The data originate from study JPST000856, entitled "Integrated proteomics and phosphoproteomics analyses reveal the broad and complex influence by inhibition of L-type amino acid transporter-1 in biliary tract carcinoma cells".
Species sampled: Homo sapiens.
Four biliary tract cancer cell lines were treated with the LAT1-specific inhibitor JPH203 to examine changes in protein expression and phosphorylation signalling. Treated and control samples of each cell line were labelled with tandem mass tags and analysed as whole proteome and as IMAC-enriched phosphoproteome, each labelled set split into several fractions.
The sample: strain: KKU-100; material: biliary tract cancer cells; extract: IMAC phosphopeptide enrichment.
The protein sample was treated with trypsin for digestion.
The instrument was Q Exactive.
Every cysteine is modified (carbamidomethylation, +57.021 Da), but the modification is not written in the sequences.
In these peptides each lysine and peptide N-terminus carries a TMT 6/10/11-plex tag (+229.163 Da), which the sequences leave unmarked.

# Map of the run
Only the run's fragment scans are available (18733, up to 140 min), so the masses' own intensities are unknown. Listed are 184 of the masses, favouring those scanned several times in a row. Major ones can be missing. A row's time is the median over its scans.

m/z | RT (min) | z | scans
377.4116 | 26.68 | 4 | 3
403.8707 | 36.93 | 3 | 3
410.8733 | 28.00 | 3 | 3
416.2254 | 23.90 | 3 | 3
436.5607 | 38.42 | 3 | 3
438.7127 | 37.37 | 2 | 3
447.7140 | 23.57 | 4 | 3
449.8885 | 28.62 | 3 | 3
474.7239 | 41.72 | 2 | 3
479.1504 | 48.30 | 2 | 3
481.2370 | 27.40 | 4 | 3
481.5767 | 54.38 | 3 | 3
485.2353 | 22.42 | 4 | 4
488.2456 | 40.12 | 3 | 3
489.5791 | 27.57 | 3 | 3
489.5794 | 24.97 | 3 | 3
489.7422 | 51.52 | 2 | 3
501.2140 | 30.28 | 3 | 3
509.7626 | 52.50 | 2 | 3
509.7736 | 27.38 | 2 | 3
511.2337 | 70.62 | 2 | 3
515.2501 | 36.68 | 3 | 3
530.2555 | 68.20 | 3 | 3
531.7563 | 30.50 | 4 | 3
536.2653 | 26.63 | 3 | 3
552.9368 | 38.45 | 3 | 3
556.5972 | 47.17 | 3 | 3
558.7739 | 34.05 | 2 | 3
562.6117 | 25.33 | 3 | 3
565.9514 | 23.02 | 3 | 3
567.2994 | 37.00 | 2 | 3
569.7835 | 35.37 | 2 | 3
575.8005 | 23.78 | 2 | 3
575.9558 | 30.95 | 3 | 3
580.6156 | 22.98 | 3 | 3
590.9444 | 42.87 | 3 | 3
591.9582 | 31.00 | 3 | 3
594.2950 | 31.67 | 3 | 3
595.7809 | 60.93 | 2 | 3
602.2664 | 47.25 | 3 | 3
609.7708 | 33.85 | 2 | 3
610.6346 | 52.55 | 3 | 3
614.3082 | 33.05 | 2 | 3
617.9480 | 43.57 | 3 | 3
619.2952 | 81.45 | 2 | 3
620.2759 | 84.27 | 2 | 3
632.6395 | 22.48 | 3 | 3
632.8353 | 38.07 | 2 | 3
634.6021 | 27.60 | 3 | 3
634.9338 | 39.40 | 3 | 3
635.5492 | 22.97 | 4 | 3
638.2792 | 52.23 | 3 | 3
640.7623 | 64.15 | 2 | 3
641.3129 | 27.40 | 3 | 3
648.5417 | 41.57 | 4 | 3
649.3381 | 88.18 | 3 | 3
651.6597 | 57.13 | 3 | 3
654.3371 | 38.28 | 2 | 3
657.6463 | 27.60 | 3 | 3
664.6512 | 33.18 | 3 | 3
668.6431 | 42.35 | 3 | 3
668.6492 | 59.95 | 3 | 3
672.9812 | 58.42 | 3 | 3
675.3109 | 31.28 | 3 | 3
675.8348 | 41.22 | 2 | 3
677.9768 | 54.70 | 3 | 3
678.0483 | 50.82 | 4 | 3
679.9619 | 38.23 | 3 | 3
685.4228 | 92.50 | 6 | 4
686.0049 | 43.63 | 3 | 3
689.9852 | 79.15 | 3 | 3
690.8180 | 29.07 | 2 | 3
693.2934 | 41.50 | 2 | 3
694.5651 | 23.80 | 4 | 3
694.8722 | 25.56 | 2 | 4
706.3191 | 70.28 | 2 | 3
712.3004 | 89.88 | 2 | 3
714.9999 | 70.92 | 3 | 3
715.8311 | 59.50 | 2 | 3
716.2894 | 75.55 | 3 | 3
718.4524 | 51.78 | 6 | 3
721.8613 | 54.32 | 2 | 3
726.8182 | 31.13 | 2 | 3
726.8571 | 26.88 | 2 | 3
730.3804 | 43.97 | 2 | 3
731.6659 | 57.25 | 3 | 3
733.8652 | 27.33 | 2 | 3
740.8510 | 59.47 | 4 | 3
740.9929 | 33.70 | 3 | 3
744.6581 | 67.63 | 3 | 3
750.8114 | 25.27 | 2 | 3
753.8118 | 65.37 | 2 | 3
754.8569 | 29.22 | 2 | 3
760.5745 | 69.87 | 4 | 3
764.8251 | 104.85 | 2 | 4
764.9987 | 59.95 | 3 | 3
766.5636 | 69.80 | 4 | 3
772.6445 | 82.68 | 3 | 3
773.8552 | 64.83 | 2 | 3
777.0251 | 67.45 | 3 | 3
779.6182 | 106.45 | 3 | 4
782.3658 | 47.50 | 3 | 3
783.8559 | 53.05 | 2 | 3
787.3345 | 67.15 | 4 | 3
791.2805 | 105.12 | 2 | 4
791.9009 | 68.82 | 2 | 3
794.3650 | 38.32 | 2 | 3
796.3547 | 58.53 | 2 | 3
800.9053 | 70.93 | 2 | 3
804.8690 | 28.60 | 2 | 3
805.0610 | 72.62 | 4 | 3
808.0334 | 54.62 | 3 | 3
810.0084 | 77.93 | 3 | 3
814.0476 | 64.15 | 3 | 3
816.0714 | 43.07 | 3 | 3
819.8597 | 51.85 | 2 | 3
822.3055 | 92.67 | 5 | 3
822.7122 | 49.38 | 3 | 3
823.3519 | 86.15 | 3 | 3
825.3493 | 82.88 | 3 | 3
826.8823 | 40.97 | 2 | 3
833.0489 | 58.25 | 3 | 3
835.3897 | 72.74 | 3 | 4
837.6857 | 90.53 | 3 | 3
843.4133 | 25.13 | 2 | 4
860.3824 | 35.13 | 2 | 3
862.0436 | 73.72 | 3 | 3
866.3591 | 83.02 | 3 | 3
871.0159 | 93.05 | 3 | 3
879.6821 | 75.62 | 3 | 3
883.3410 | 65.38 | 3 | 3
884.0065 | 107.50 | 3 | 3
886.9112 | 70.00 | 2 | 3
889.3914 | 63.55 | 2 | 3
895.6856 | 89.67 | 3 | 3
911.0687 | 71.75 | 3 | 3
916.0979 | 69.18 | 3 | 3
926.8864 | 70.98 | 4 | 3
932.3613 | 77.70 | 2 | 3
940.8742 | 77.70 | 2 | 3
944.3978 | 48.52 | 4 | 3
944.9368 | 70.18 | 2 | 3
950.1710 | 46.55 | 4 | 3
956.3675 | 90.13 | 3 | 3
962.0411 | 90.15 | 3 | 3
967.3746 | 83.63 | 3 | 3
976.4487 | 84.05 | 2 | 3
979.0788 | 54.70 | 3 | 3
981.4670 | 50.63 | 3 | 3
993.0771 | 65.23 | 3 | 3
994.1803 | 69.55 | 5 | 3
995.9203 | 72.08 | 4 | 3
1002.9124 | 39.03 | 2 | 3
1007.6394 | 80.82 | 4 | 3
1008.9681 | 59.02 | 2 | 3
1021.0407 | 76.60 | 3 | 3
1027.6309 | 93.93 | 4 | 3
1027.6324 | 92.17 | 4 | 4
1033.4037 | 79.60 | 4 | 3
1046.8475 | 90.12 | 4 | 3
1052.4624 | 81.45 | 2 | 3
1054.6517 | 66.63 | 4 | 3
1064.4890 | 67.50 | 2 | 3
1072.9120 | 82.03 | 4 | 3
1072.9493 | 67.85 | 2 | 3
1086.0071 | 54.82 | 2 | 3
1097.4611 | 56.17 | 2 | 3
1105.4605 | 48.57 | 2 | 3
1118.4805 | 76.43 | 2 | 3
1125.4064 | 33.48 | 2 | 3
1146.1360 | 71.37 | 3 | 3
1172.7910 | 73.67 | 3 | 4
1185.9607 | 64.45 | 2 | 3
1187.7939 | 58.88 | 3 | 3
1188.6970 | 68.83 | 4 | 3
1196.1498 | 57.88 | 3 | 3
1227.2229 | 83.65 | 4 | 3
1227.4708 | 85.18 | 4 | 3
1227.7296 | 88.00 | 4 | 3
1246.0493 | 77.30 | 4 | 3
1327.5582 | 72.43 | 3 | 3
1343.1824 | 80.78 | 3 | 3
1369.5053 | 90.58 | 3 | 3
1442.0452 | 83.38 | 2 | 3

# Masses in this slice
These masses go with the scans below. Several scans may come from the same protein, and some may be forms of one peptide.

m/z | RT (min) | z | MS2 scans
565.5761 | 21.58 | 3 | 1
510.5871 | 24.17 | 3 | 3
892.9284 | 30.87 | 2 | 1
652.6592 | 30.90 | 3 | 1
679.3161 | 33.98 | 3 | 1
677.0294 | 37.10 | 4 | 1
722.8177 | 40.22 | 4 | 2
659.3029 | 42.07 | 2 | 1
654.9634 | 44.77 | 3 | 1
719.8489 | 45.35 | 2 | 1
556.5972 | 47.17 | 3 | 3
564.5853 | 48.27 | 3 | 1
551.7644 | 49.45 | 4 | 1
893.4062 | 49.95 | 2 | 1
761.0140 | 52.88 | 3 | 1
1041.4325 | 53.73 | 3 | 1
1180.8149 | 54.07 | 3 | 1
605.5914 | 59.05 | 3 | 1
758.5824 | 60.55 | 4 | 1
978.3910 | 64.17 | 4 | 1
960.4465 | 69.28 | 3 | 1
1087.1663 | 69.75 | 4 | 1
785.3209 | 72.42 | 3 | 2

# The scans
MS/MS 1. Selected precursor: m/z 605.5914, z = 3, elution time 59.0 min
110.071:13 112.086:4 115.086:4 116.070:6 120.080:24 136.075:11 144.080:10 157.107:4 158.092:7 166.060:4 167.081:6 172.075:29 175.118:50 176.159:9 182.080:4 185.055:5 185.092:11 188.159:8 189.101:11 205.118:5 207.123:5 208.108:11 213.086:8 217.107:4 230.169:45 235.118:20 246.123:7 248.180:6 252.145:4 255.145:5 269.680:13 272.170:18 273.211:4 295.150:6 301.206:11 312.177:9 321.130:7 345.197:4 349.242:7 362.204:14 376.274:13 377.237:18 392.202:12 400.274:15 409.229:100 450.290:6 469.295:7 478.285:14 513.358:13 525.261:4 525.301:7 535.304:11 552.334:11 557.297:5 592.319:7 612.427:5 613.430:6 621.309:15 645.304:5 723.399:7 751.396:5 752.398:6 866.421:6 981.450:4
Interpreted peaks:
175.118: y1 +R
312.177: y2 +H
409.229: y3 +P
205.118: y3++
621.309: y5 +PD
377.237: b1 +F
478.285: b2 +T
535.304: b3 +G
157.107: y1-H2O
158.092: y1-NH3
295.150: y2-NH3
392.202: y3-NH3
751.396: b5-H3PO4
866.421: b6-H3PO4
981.450: b7-H3PO4
349.242: a1
450.290: a2
185.092: DP-CO internal
207.123: PH-CO internal
213.086: DP internal
235.118: PH internal
110.071: H immonium
112.086: R-NH3 immonium
120.080: F immonium
230.169: cleaved tag
Suggested sequence: FTGS(ph)FDDDPDPHR
Certainty: near certain
From: Protein transport protein Sec16A (SEC16A, O15027)

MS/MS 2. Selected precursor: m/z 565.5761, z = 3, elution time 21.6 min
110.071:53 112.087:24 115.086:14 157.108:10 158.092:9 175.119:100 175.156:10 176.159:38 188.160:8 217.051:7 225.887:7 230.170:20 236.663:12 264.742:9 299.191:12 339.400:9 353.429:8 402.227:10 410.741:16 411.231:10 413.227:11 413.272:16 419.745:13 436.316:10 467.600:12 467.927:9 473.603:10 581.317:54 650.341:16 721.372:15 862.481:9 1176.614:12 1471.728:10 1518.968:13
Interpreted peaks: none
Suggested sequence: no reliable match

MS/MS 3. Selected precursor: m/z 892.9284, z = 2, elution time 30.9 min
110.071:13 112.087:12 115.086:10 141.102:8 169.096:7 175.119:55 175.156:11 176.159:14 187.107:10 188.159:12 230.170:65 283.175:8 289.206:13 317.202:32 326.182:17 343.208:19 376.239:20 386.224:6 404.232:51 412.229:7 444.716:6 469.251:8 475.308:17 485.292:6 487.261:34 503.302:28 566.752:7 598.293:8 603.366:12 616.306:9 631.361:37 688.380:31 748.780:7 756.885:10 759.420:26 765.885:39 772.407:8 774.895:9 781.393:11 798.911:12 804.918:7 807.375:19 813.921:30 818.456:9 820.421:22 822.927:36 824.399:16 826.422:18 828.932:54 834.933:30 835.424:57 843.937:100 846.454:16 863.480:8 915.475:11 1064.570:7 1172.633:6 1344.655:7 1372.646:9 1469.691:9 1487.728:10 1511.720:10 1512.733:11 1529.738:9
Interpreted peaks:
175.119: y1 +R
343.208: y3 +PA
487.261: y5 +GS
616.306: y6 +E
772.407: y7 +R
317.202: b1 +S
404.232: b2 +S
503.302: b3 +V
631.361: b4 +Q
688.380: b5 +G
759.420: b6 +A
846.454: b7 +S
326.182: y3-NH3
412.229: y4-H2O
469.251: y5-H2O
598.293: y6-H2O
386.224: b2-H2O
485.292: b3-H2O
915.475: b8-H3PO4
756.885: b14-H3PO4++
289.206: a1
376.239: a2
475.308: a3
603.366: a4
818.456: a7
843.937: parent-H3PO4++
141.102: PA-CO internal
169.096: PA internal
187.107: SV internal
112.087: R-NH3 immonium
230.170: cleaved tag
Suggested sequence: SSVQGASS(ph)REGSPAR
Certainty: likely
Close rivals: SSVQGASSREGS(ph)PAR - long shot
From: BAG family molecular chaperone regulator 3 (BAG3, O95817)

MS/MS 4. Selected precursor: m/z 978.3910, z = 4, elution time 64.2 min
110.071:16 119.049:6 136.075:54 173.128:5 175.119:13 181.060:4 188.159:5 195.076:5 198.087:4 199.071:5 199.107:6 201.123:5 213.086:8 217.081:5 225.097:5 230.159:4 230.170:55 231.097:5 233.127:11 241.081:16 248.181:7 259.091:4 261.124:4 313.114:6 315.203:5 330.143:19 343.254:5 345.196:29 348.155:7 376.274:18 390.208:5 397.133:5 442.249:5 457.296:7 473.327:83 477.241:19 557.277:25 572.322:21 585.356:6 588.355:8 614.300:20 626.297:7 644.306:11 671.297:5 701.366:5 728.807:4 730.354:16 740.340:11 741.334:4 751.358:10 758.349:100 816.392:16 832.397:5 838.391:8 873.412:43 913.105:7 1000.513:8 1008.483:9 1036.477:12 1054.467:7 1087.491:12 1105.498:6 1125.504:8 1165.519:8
Interpreted peaks:
175.119: y1 +R
390.208: y3 +TN
477.241: y4 +S
614.300: y5 +H
751.358: y6 +H
838.391: y7 +S
1054.467: y9 +SE
1125.504: y10 +A
671.297: y12++ +TD
728.807: y13++ +D
345.196: b1 +D
442.249: b2 +P
557.277: b3 +D
644.306: b4 +S
758.349: b5 +N
1105.498: b8 +PYS
626.297: b4-H2O
740.340: b5-H2O
1087.491: b8-H2O
730.354: a5
173.128: SL-CO internal
199.071: DT-H2O internal
201.123: SL internal
213.086: PD internal
217.081: DT internal
225.097: SH internal
233.127: PY-CO internal
261.124: PY internal
330.143: PYS-H2O internal
348.155: PYS internal
110.071: H immonium
136.075: Y immonium
230.170: cleaved tag
Suggested sequence: DPDSNPYSLLDNT(ph)ES(ph)DQTADTDASESHHSTNR at M+2
Certainty: long shot
Close rivals: DPDSNPYSLLDN(deam)T(ph)ES(ph)DQTADTDASESHHSTNR at M+1 - long shot; DPDSNPYSLLDNTES(ph)DQT(ph)ADTDASESHHSTNR at M+2 - long shot; DPDSNPYSLLDNT(ph)ESDQT(ph)ADTDASESHHSTNR at M+2 - long shot
From: RNA-binding protein FXR1 (FXR1, P51114), if the peptide is right

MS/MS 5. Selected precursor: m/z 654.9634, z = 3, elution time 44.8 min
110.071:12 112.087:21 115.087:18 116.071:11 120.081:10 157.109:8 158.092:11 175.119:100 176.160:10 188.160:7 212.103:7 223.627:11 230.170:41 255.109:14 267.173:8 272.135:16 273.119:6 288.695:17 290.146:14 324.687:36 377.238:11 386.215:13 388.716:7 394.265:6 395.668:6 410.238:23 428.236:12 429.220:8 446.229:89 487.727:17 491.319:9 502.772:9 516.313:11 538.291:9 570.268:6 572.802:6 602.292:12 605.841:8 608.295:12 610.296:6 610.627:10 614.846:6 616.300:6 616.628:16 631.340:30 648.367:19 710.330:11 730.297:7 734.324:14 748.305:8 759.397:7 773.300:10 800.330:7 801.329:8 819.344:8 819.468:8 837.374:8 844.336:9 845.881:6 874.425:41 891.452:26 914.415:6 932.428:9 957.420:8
Interpreted peaks:
175.119: y1 +R
290.146: y2 +D
223.627: y3++ +R
377.238: b1 +F
267.173: b2++ +R
648.367: b3 +D
324.687: b3++
388.716: b4++ +Q
891.452: b5 +D
446.229: b5++
502.772: b6++ +L
538.291: b7++ +A
837.374: b11++
157.109: y1-H2O
158.092: y1-NH3
272.135: y2-H2O
273.119: y2-NH3
428.236: y3-H2O
429.220: y3-NH3
395.668: y6-H3PO4++
487.727: y8-H3PO4++
516.313: b2-NH3
631.340: b3-NH3
759.397: b4-NH3
874.425: b5-NH3
572.802: b8-H3PO4++
710.330: b10-H3PO4++
112.087: R-NH3 immonium
120.081: F immonium
230.170: cleaved tag
Suggested sequence: FRDQDLAS(ph)CDRDR
Certainty: near certain
From: Putative RNA-binding protein Luc7-like 2 (LUC7L2, Q9Y383)

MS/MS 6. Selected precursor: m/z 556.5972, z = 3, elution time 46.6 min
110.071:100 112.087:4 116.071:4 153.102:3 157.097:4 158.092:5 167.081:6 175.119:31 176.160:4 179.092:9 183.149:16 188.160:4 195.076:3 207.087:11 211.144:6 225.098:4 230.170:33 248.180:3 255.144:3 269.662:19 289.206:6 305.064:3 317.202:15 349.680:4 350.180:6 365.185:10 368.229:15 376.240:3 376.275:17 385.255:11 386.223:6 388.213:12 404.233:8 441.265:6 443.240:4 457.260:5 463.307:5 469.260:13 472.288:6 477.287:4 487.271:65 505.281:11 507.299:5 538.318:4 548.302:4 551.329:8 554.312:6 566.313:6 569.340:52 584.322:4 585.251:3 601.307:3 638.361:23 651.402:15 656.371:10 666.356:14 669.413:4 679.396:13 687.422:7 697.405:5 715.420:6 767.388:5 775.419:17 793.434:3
Interpreted peaks:
175.119: y1 +R
385.255: y3 +PI
472.288: y4 +S
569.340: y5 +P
317.202: b1 +S
404.233: b2 +S
585.251: b3 +T(ph)
158.092: y1-NH3
368.229: y3-NH3
551.329: y5-H2O
638.361: y6-H3PO4
775.419: y7-H3PO4
388.213: y7-H3PO4++
386.223: b2-H2O
487.271: b3-H3PO4
584.322: b4-H3PO4
697.405: b5-H3PO4
289.206: a1
376.240: a2
183.149: PL-CO internal
211.144: PL internal
305.064: HS(ph) internal
110.071: H immonium
112.087: R-NH3 immonium
230.170: cleaved tag
Suggested sequence: SST(ph)PLHS(ph)PSPIR
Certainty: very likely
From: BAG family molecular chaperone regulator 3 (BAG3, O95817)

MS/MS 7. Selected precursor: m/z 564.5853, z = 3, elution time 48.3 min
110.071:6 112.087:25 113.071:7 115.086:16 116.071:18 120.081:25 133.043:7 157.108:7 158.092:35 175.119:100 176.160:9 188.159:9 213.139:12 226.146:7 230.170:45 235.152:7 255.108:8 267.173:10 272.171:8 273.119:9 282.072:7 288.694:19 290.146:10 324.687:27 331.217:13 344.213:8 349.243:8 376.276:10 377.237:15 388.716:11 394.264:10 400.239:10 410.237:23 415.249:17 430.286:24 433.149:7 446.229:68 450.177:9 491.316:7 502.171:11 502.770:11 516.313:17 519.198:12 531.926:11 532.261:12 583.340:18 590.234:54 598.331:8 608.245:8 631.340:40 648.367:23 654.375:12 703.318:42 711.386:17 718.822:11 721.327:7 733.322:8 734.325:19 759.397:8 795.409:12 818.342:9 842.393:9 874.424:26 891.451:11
Against scan 5, this peptide measures about 271.13 Da lighter. The peaks in common include that scan's b3, b3++, b4++, b5, b5++, b6++, y1 and y2.
Interpreted peaks:
175.119: y1 +R
290.146: y2 +D
450.177: y3 +C
377.237: b1 +F
267.173: b2++ +R
648.367: b3 +D
324.687: b3++
388.716: b4++ +Q
891.451: b5 +D
446.229: b5++
502.770: b6++ +L
157.108: y1-H2O
158.092: y1-NH3
273.119: y2-NH3
433.149: y3-NH3
519.198: y4-H3PO4
590.234: y5-H3PO4
703.318: y6-H3PO4
818.342: y7-H3PO4
516.313: b2-NH3
631.340: b3-NH3
759.397: b4-NH3
874.424: b5-NH3
349.243: a1
531.926: parent-H3PO4+++
112.087: R-NH3 immonium
120.081: F immonium
133.043: C(cam) immonium
230.170: cleaved tag
532.261: parent-H3PO4+++ isotope
Suggested sequence: FRDQDLAS(ph)CDR
Certainty: near certain
From: Putative RNA-binding protein Luc7-like 2 (LUC7L2, Q9Y383)

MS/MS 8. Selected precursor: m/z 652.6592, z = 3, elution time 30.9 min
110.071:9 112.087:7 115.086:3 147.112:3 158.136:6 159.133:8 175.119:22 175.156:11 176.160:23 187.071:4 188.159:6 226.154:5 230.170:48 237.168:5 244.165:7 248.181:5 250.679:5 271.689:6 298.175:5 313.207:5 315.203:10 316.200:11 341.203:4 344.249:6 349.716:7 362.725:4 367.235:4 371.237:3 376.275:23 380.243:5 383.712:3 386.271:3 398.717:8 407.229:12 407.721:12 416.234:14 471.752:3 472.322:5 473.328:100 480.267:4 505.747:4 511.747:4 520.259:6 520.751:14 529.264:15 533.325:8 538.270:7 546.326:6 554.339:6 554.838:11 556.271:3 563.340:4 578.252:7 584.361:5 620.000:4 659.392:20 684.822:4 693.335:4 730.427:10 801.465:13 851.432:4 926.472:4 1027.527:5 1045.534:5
Interpreted peaks:
376.275: y1 +K
473.328: y2 +P
237.168: y2++
659.392: y4 +GE
730.427: y5 +A
801.465: y6 +A
1045.534: y8 +ED
386.271: b1 +R
271.689: b2++ +R
315.203: b3++ +S
578.252: b7++
584.361: y3-H2O
1027.527: y8-H2O
349.716: b4-H3PO4++
407.229: b5-H3PO4++
471.752: b6-H3PO4++
529.264: b7-H3PO4++
693.335: b11-H3PO4++
620.000: parent-H3PO4+++
187.071: DA internal
112.087: R-NH3 immonium
230.170: cleaved tag
Suggested sequence: RRSS(ph)DEDAAGEPK
Certainty: likely
Close rivals: RRS(ph)SDEDAAGEPK - long shot
From: DNA-directed RNA polymerase III subunit RPC3 (POLR3C, Q9BUI4)

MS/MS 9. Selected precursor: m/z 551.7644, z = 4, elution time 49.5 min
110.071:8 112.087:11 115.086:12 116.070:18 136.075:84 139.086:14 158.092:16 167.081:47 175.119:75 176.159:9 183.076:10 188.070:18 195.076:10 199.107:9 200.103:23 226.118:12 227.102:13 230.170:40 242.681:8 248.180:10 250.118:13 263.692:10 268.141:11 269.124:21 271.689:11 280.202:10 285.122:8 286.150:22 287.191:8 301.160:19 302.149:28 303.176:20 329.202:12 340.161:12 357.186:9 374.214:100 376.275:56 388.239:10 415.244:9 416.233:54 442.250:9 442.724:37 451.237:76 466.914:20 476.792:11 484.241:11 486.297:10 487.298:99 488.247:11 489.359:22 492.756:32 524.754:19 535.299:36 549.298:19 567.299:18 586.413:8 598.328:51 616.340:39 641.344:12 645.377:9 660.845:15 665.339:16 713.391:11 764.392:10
Interpreted peaks:
175.119: y1 +R
303.176: y2 +Q
374.214: y3 +A
487.298: y4 +L
616.340: y5 +E
713.391: y6 +P
271.689: b2++ +RR
329.202: b3++ +D
451.237: b5++ +ED
301.160: b5+++
524.754: b6++ +M(ox)
158.092: y1-NH3
286.150: y2-NH3
357.186: y3-NH3
598.328: y5-H2O
442.724: b5-NH3++
199.107: PE-CO internal
200.103: AQ internal
227.102: PE internal
112.087: R-NH3 immonium
136.075: Y immonium
230.170: cleaved tag
Suggested sequence: RRDEDM(ox)LYS(ph)PELAQR
Certainty: near certain
From: WW domain-binding protein 11 (WBP11, Q9Y2W2)

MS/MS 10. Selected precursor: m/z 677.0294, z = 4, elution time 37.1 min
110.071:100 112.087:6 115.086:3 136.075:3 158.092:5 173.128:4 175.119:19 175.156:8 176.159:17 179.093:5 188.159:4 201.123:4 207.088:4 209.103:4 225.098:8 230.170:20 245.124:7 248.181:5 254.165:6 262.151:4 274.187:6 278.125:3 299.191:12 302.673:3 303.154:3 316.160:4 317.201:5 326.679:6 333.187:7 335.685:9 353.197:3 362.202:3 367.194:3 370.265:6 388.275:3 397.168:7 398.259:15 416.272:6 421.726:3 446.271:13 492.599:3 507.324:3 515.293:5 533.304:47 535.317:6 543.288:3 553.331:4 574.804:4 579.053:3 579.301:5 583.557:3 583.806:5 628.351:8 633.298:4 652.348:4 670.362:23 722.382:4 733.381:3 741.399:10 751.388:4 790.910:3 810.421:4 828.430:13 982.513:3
Interpreted peaks:
175.119: y1 +R
262.151: y2 +S
333.187: y3 +A
446.271: y4 +L
533.304: y5 +S
670.362: y6 +H
335.685: y6++
741.399: y7 +A
828.430: y8 +S
397.168: b1 +S(ph)
633.298: b3 +VH
158.092: y1-NH3
245.124: y2-NH3
316.160: y3-NH3
515.293: y5-H2O
652.348: y6-H2O
326.679: y6-H2O++
810.421: y8-H2O
398.259: b2-H3PO4
535.317: b3-H3PO4
173.128: SL-CO internal
201.123: SL internal
207.088: HS-H2O internal
209.103: AH internal
225.098: HS internal
110.071: H immonium
112.087: R-NH3 immonium
230.170: cleaved tag
Suggested sequence: S(ph)VHS(ph)EHS(ph)ARS(ph)LHSAHSLASR
Certainty: toss-up
Close rivals: S(ph)VHSEHS(ph)ARS(ph)LHS(ph)AHSLASR - long shot; SVHS(ph)EHS(ph)ARS(ph)LHS(ph)AHSLASR - long shot; S(ph)VHS(ph)EHSARS(ph)LHS(ph)AHSLASR - long shot
From: Protein transport protein Sec16A (SEC16A, O15027)

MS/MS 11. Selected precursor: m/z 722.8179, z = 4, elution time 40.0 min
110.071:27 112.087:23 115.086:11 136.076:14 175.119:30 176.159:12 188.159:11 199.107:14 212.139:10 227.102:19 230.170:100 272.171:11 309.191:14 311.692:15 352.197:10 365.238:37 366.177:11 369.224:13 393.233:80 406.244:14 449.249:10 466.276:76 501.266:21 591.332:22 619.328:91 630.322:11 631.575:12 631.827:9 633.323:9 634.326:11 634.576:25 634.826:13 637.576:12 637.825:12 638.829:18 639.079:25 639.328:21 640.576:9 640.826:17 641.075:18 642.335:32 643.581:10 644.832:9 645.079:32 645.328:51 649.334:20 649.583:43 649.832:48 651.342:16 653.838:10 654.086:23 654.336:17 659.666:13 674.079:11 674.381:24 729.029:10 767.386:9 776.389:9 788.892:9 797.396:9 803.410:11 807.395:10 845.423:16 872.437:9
Interpreted peaks:
175.119: y1 +R
272.171: y2 +P
369.224: y3 +P
466.276: y4 +P
311.692: y5++ +R
393.233: b1 +Y
619.328: b3 +PE
845.423: b5 +PE
501.266: b6++ +R
352.197: y3-NH3
449.249: y4-NH3
365.238: a1
591.332: a3
110.071: H immonium
112.087: R-NH3 immonium
136.076: Y immonium
230.170: cleaved tag
Suggested sequence: YPEPERPS(ph)S(ph)RASHS(ph)SERPPPR
Certainty: long shot
Close rivals: YPEPERPSS(ph)RASHS(ph)S(ph)ERPPPR - long shot; YPEPERPS(ph)SRASHS(ph)S(ph)ERPPPR - long shot; YPEPERPSS(ph)RAS(ph)HS(ph)SERPPPR - long shot
From: Protein transport protein Sec16A (SEC16A, O15027), if the peptide is right

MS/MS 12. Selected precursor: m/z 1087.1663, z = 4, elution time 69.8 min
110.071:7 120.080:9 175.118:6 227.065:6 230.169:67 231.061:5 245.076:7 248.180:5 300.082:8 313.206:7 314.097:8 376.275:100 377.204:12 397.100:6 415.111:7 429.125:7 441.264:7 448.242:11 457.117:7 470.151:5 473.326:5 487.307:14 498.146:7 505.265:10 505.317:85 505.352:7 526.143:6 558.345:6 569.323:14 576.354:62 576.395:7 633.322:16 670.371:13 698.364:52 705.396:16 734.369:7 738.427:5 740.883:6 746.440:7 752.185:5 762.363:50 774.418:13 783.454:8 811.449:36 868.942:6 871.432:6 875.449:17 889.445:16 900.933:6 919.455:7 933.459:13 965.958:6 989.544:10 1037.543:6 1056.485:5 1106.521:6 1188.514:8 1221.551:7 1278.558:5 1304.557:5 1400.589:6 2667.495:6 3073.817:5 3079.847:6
Interpreted peaks:
376.275: y1 +K
505.317: y2 +E
576.354: y3 +A
705.396: y4 +E
377.204: b1 +M(ox)
448.242: b2 +A
505.265: b3 +G
633.322: b4 +Q
762.363: b5 +E
875.449: b6 +I
900.933: b14++
487.307: y2-H2O
558.345: y3-H2O
774.418: y5-H3PO4
889.445: y6-H3PO4
441.264: b3-CH4SO
569.323: b4-CH4SO
698.364: b5-CH4SO
811.449: b6-CH4SO
1037.543: b8-CH4SO
734.369: a5
227.065: ED-H2O internal
231.061: DD internal
245.076: ED internal
120.080: F immonium
230.169: cleaved tag
Suggested sequence: M(ox)AGQEIPEEGREVEEFS(ph)EDDDEDDS(ph)DDS(ph)EAEK
Certainty: likely
From: WW domain-binding protein 11 (WBP11, Q9Y2W2), if the peptide is right

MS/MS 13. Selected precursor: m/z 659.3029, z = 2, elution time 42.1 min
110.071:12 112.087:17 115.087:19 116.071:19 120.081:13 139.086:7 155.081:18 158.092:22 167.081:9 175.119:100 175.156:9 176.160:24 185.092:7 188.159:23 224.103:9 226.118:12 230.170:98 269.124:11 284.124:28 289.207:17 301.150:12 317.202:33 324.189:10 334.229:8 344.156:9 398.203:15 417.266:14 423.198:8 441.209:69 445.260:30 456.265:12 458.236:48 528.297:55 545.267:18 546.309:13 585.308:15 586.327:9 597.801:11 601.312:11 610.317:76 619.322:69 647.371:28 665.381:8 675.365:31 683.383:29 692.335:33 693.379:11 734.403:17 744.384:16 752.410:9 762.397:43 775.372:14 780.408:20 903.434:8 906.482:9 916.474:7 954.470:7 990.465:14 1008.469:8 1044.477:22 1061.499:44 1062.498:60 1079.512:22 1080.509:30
Interpreted peaks:
175.119: y1 +R
458.236: y4 +PGE
317.202: b1 +S
445.260: b2 +Q
546.309: b3 +T
693.379: b4 +F
158.092: y1-NH3
344.156: y3-NH3
441.209: y4-NH3
775.372: y7-H3PO4
903.434: y8-H3PO4
528.297: b3-H2O
675.365: b4-H2O
762.397: b5-H3PO4
916.474: b7-H3PO4
289.207: a1
417.266: a2
665.381: a4
610.317: parent-H3PO4++
155.081: PG internal
284.124: PGE internal
112.087: R-NH3 immonium
120.081: F immonium
230.170: cleaved tag
Suggested sequence: SQTFS(ph)PGER
Certainty: toss-up
Close rivals: SQT(ph)FSPGER - toss-up
From: Protein WWC2 (WWC2, Q6AWC2)

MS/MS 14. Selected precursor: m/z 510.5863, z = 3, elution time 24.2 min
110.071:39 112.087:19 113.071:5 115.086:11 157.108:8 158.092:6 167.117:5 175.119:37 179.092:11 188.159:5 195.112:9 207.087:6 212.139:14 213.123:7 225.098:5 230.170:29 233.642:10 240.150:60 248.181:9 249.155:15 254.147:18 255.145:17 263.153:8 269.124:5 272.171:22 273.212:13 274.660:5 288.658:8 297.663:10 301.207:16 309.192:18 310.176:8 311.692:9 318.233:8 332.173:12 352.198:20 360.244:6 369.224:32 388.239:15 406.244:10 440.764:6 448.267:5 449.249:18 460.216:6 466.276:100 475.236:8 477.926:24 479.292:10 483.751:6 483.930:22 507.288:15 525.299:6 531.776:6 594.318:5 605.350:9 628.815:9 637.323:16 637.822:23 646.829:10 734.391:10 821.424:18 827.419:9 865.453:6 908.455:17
Interpreted peaks:
175.119: y1 +R
272.171: y2 +P
369.224: y3 +P
466.276: y4 +P
233.642: y4++
311.692: y5++ +R
301.207: b1 +A
388.239: b2 +S
525.299: b3 +H
263.153: b3++
157.108: y1-H2O
158.092: y1-NH3
255.145: y2-NH3
352.198: y3-NH3
448.267: y4-H2O
449.249: y4-NH3
605.350: y5-NH3
734.391: y6-NH3
821.424: y7-NH3
507.288: b3-H2O
254.147: b3-H2O++
594.318: b4-H3PO4
297.663: b4-H3PO4++
483.751: b7-H3PO4++
273.212: a1
360.244: a2
477.926: parent-H3PO4+++
167.117: PP-CO internal
195.112: PP internal
207.087: SH-H2O internal
225.098: SH internal
110.071: H immonium
112.087: R-NH3 immonium
230.170: cleaved tag
Suggested sequence: ASHS(ph)SERPPPR
Certainty: very likely
Close rivals: AS(ph)HSSERPPPR - long shot
From: Protein transport protein Sec16A (SEC16A, O15027)

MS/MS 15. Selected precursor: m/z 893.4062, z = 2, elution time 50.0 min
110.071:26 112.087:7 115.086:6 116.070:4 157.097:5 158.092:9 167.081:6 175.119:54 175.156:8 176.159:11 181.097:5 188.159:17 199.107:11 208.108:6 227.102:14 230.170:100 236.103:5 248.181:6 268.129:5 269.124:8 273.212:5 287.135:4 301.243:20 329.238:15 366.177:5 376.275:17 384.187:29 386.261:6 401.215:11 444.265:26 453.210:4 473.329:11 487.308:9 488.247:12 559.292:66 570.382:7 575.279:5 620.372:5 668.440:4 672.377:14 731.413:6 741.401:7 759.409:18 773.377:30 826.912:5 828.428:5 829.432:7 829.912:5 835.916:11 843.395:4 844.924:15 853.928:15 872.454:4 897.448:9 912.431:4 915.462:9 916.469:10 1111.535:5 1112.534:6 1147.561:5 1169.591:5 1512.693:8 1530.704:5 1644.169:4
Interpreted peaks:
175.119: y1 +R
401.215: y3 +PE
488.247: y4 +S
575.279: y5 +S
773.377: y7 +PT
329.238: b1 +V
444.265: b2 +D
559.292: b3 +D
672.377: b4 +L
759.409: b5 +S
158.092: y1-NH3
287.135: y2-NH3
384.187: y3-NH3
741.401: b5-H2O
828.428: b6-H2O
915.462: b7-H3PO4
301.243: a1
731.413: a5
181.097: PT-H2O internal
199.107: PT internal
227.102: PE internal
112.087: R-NH3 immonium
230.170: cleaved tag
916.469: b7-H3PO4 isotope
Suggested sequence: VDDLSSS(ph)PTSSPER
Certainty: very likely
Close rivals: VDDLSS(ph)SPTSSPER - long shot
From: DDB1- and CUL4-associated factor 5 (DCAF5, Q96JK2)

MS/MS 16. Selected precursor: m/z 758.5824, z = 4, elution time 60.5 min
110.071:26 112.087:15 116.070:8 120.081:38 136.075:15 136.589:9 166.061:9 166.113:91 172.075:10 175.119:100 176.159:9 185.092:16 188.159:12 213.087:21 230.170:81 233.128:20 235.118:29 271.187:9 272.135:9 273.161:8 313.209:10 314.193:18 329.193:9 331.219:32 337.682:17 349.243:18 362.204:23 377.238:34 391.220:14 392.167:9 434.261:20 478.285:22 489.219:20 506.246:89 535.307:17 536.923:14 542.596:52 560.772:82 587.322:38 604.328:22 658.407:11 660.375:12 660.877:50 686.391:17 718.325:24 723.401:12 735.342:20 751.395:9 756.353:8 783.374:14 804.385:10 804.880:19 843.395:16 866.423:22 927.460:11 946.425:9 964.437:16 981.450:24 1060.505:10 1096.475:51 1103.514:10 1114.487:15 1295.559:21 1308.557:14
Against scan 1, the neutral mass is about 1216.55 Da heavier. The peaks in common include that scan's b1, b2, b3 and y1.
Interpreted peaks:
175.119: y1 +R
331.219: y2 +R
166.113: y2++
273.161: y4++ +VD
337.682: y5++ +E
560.772: y9++
542.596: y13+++
377.238: b1 +F
478.285: b2 +T
535.307: b3 +G
313.209: y2-H2O
314.193: y2-NH3
843.395: y7-NH3
1103.514: y9-NH3
756.353: y12-NH3++
804.385: y13-H2O++
804.880: y13-NH3++
604.328: b4-H3PO4
751.395: b5-H3PO4
866.423: b6-H3PO4
981.450: b7-H3PO4
1096.475: b8-H3PO4
1308.557: b10-H3PO4
349.243: a1
185.092: DP-CO internal
213.087: DP internal
235.118: PH internal
272.135: RD internal
391.220: PHR internal
506.246: DPHR internal
718.325: PDPHRD internal
110.071: H immonium
112.087: R-NH3 immonium
120.081: F immonium
136.075: Y immonium
230.170: cleaved tag
Suggested sequence: FTGS(ph)FDDDPDPHRDPYGEEVDRR
Certainty: near certain
From: Protein transport protein Sec16A (SEC16A, O15027)

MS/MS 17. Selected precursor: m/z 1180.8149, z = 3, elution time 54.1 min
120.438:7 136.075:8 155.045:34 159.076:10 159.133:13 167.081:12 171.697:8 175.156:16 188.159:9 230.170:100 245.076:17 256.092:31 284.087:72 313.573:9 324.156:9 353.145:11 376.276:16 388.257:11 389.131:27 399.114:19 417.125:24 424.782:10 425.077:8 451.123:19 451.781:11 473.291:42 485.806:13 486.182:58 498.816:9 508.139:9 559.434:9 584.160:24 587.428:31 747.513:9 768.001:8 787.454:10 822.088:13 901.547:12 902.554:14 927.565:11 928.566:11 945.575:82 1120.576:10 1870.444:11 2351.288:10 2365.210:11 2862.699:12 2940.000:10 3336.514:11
Interpreted peaks: none
Suggested sequence: not identified

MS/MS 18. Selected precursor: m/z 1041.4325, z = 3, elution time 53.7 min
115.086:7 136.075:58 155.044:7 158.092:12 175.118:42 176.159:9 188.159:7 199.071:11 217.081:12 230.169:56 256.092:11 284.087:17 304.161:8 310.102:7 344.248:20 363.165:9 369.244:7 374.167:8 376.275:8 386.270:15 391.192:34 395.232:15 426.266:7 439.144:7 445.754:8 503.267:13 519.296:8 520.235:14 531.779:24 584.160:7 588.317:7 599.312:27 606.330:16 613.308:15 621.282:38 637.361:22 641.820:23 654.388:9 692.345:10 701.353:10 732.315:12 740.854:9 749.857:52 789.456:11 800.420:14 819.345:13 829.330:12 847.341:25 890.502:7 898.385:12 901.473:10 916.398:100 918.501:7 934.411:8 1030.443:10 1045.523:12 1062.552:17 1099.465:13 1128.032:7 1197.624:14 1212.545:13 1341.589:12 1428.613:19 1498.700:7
Interpreted peaks:
175.118: y1 +R
304.161: y2 +E
391.192: y3 +S
520.235: y4 +E
621.282: y5 +T
934.411: y8 +PSE
386.270: b1 +R
654.388: b4 +GPN
918.501: b6 +YT
503.267: b7++ +S
1062.552: b8 +G
531.779: b8++
613.308: b9++ +Y
641.820: b10++ +G
692.345: b11++ +T
1498.700: b12 +N(deam)
749.857: b12++
158.092: y1-NH3
374.167: y3-NH3
732.315: y6-H2O
819.345: y7-H2O
916.398: y8-H2O
1030.443: y9-H2O
426.266: b2-NH3
637.361: b4-NH3
800.420: b5-NH3
901.473: b6-NH3
1045.523: b8-NH3
740.854: b12-H2O++
890.502: a6
199.071: TN(deam)-H2O internal
217.081: TN(deam) internal
136.075: Y immonium
230.169: cleaved tag
Suggested sequence: RGPNYTSGYGTN(deam)S(ph)ELS(ph)NPSETESER
Certainty: toss-up
Close rivals: RGPNYTSGYGTNSELS(ph)NPS(ph)ETESER at M+1 - long shot; RGPNYTSGYGTNS(ph)ELSNPS(ph)ETESER at M+1 - long shot
From: RNA-binding protein FXR1 (FXR1, P51114)

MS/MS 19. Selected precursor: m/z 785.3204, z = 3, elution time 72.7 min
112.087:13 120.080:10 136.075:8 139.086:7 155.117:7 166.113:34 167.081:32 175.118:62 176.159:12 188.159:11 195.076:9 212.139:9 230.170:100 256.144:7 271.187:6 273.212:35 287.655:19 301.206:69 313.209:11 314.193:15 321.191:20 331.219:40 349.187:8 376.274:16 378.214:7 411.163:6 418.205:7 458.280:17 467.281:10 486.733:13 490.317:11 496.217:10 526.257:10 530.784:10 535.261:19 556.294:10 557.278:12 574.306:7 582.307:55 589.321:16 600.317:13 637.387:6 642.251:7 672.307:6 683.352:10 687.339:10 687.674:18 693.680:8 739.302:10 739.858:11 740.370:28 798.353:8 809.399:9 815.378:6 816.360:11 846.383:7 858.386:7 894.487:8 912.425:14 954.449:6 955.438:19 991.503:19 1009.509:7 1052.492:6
Interpreted peaks:
175.118: y1 +R
331.219: y2 +R
166.113: y2++
574.306: y4 +QD
287.655: y4++
486.733: y7++ +PWD
535.261: y8++ +P
301.206: b1 +A
600.317: b4 +PSD
313.209: y2-H2O
314.193: y2-NH3
556.294: y4-H2O
557.278: y4-NH3
672.307: y5-NH3
858.386: y6-NH3
954.449: y7-H2O
955.438: y7-NH3
1052.492: y8-NH3
526.257: y8-H2O++
467.281: b3-H2O
582.307: b4-H2O
683.352: b5-H3PO4
740.370: b6-H3PO4
273.212: a1
496.217: PPWD internal
642.251: PWDQD internal
739.302: PPWDQD internal
798.353: PWDQDR internal
112.087: R-NH3 immonium
230.170: cleaved tag
Suggested sequence: APSDT(ph)GS(ph)LS(ph)PPWDQDRR
Certainty: very likely
Close rivals: APS(ph)DTGS(ph)LS(ph)PPWDQDRR - long shot
From: Melanoma inhibitory activity protein 2 (MIA2, Q96PC5)

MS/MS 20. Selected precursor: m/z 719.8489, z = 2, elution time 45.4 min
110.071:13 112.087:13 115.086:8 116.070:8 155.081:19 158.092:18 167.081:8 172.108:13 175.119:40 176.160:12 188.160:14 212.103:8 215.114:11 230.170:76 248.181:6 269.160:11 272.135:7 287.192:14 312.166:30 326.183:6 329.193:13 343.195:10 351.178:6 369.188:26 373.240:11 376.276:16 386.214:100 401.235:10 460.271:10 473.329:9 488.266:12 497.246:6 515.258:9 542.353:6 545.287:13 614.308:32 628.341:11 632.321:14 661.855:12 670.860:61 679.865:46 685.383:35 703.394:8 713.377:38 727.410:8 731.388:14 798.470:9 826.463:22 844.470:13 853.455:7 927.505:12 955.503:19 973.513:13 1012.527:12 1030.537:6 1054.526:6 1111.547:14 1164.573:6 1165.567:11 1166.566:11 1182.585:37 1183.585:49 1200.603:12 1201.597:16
Interpreted peaks:
175.119: y1 +R
329.193: y3 +PG
386.214: y4 +G
515.258: y5 +E
628.341: y6 +L
727.410: y7 +V
287.192: b1 +G
401.235: b2 +N
488.266: b3 +S
545.287: b4 +G
158.092: y1-NH3
215.114: y2-NH3
312.166: y3-NH3
369.188: y4-NH3
497.246: y5-H2O
853.455: y9-H3PO4
1054.526: y11-H3PO4
614.308: b5-H3PO4
713.377: b6-H3PO4
826.463: b7-H3PO4
955.503: b8-H3PO4
1012.527: b9-H3PO4
373.240: a2
460.271: a3
670.860: parent-H3PO4++
155.081: GP internal
212.103: GPG internal
112.087: R-NH3 immonium
230.170: cleaved tag
Suggested sequence: GNSGS(ph)VLEGPGR
Certainty: near certain
From: Homeodomain-interacting protein kinase 1 (HIPK1, Q86Z02)

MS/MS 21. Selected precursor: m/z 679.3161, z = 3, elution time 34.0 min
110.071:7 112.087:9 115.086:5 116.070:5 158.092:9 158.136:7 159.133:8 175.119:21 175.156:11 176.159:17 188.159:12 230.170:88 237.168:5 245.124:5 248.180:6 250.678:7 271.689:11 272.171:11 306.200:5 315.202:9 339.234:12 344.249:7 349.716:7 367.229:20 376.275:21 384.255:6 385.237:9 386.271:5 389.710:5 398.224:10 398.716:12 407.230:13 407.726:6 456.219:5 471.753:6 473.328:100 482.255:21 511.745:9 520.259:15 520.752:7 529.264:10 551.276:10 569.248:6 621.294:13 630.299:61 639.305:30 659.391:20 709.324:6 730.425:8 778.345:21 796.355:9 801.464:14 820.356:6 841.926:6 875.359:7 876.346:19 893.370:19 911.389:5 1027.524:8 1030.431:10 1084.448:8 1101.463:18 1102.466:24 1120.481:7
Interpreted peaks:
376.275: y1 +K
473.328: y2 +P
237.168: y2++
659.391: y4 +GE
730.425: y5 +A
801.464: y6 +A
386.271: b1 +R
271.689: b2++ +R
1027.524: y8-H2O
306.200: b3-H3PO4++
569.248: b7-H3PO4++
112.087: R-NH3 immonium
230.170: cleaved tag
Suggested sequence: RRS(ph)S(ph)DEDAAGEPK
Certainty: near certain
From: DNA-directed RNA polymerase III subunit RPC3 (POLR3C, Q9BUI4)

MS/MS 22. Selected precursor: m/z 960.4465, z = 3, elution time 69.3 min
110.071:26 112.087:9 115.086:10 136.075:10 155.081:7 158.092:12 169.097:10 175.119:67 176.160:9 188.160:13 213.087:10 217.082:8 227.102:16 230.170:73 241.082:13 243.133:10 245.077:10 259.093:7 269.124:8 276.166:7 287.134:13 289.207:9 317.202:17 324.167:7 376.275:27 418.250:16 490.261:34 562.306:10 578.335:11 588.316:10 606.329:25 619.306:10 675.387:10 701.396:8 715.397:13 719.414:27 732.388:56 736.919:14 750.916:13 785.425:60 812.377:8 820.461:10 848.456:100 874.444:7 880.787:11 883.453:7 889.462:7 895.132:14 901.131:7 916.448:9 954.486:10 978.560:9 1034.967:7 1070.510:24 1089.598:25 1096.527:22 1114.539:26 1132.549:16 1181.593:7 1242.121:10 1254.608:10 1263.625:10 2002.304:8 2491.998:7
Interpreted peaks:
175.119: y1 +R
490.261: y4 +SVE
619.306: y5 +E
732.388: y6 +I
317.202: b1 +S
418.250: b2 +T
606.329: b4 +ST
719.414: b5 +L
848.456: b6 +E
1089.598: b8 +IQ
715.397: b11++ +PSR
750.916: b12++ +A
158.092: y1-NH3
287.134: y2-NH3
1114.539: y10-H3PO4
588.316: b4-H2O
701.396: b5-H2O
785.425: b13-H3PO4++
289.207: a1
578.335: a4
820.461: a6
217.082: ES internal
243.133: LE internal
112.087: R-NH3 immonium
230.170: cleaved tag
Suggested sequence: STSTLEIQPSRAS(ph)PTS(ph)DIESVER
Certainty: likely
Close rivals: STSTLEIQPSRAS(ph)PT(ph)SDIESVER - long shot
From: DDB1- and CUL4-associated factor 5 (DCAF5, Q96JK2)

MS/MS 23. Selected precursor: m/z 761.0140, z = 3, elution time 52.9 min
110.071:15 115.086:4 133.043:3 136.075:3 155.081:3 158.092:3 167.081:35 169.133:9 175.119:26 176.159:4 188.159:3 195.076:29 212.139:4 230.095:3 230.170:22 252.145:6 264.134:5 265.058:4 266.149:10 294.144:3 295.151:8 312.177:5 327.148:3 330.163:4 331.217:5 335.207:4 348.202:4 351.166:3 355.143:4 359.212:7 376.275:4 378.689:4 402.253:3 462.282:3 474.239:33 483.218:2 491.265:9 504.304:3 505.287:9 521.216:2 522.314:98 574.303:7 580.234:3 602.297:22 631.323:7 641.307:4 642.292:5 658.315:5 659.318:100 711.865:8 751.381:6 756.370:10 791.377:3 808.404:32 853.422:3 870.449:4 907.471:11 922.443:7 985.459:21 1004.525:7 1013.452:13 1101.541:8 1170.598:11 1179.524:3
Interpreted peaks:
175.119: y1 +R
312.177: y2 +H
522.314: y4 +PL
751.381: y7 +GGD
808.404: y8 +G
907.471: y9 +V
1004.525: y10 +P
359.212: b1 +E
474.239: b2 +D
602.297: b3 +Q
659.318: b4 +G
756.370: b5 +P
853.422: b6 +P
1013.452: b7 +C
158.092: y1-NH3
295.151: y2-NH3
504.304: y4-H2O
505.287: y4-NH3
791.377: y8-NH3
1170.598: y12-H3PO4
641.307: b4-H2O
642.292: b4-NH3
1179.524: b9-H3PO4
331.217: a1
574.303: a3
631.323: a4
985.459: a7
155.081: GP internal
265.058: PS(ph) internal
348.202: PLH internal
355.143: PPC internal
483.218: PVGGGD internal
110.071: H immonium
133.043: C(cam) immonium
230.170: cleaved tag
Suggested sequence: EDQGPPCPS(ph)PVGGGDPLHR
Certainty: near certain
From: Polycystin-2 (PKD2, Q13563)

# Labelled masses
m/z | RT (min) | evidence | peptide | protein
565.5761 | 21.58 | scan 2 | unknown | -
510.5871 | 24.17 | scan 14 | ASHS(ph)SERPPPR (site uncertain) | SEC16A
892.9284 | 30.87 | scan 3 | SSVQGASS(ph)REGSPAR (site uncertain) | BAG3
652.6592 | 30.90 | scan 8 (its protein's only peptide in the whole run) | RRSS(ph)DEDAAGEPK (site uncertain) | POLR3C (rests on one peptide)
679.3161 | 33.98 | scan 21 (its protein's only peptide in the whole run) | RRS(ph)S(ph)DEDAAGEPK | POLR3C (rests on one peptide)
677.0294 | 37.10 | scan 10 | S(ph)VHS(ph)EHS(ph)ARS(ph)LHSAHSLASR (site uncertain) | SEC16A
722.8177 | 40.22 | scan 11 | YPEPERPS(ph)S(ph)RASHS(ph)SERPPPR (only a guess) | SEC16A, if the peptide is right
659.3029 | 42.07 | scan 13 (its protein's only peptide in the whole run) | SQTFS(ph)PGER (site uncertain) | WWC2 (rests on one peptide)
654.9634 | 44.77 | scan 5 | FRDQDLAS(ph)CDRDR | LUC7L2
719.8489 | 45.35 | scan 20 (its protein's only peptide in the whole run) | GNSGS(ph)VLEGPGR | HIPK1 (rests on one peptide)
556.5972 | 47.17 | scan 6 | SST(ph)PLHS(ph)PSPIR | BAG3
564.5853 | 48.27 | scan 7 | FRDQDLAS(ph)CDR | LUC7L2
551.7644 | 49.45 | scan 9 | RRDEDM(ox)LYS(ph)PELAQR | WBP11
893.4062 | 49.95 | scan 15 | VDDLSSS(ph)PTSSPER (site uncertain) | DCAF5
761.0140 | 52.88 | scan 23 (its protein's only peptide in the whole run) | EDQGPPCPS(ph)PVGGGDPLHR | PKD2 (rests on one peptide)
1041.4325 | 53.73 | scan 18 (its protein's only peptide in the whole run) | RGPNYTSGYGTN(deam)S(ph)ELS(ph)NPSETESER (modification uncertain) | FXR1 (rests on one peptide)
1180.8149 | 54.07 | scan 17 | unknown | -
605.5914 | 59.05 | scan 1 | FTGS(ph)FDDDPDPHR | SEC16A
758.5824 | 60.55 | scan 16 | FTGS(ph)FDDDPDPHRDPYGEEVDRR | SEC16A
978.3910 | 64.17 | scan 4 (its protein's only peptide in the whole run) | DPDSNPYSLLDNT(ph)ES(ph)DQTADTDASESHHSTNR at M+2 (only a guess) | FXR1, if the peptide is right (rests on one peptide)
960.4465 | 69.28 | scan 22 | STSTLEIQPSRAS(ph)PTS(ph)DIESVER (site uncertain) | DCAF5
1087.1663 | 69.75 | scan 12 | M(ox)AGQEIPEEGREVEEFS(ph)EDDDEDDS(ph)DDS(ph)EAEK (uncertain) | WBP11, if the peptide is right
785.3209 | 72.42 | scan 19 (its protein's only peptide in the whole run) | APSDT(ph)GS(ph)LS(ph)PPWDQDRR (site uncertain) | MIA2 (rests on one peptide)

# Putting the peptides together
- Scans 1, 10, 14 and 16: 4 peptides of Protein transport protein Sec16A (SEC16A, O15027). These scans cover residues 1225-1235 and 1324-1366 of its 2357 residues. Scan 11 may belong here too.
- Scans 3 and 6: 2 peptides of BAG family molecular chaperone regulator 3 (BAG3, O95817). These scans cover residues 268-294 of its 575 residues.
- Scans 5 and 7: 2 peptides of Putative RNA-binding protein Luc7-like 2 (LUC7L2, Q9Y383). These scans cover residues 340-352 of its 392 residues.
- Scans 15 and 22: 2 peptides of DDB1- and CUL4-associated factor 5 (DCAF5, Q96JK2). These scans cover residues 622-658 of its 942 residues.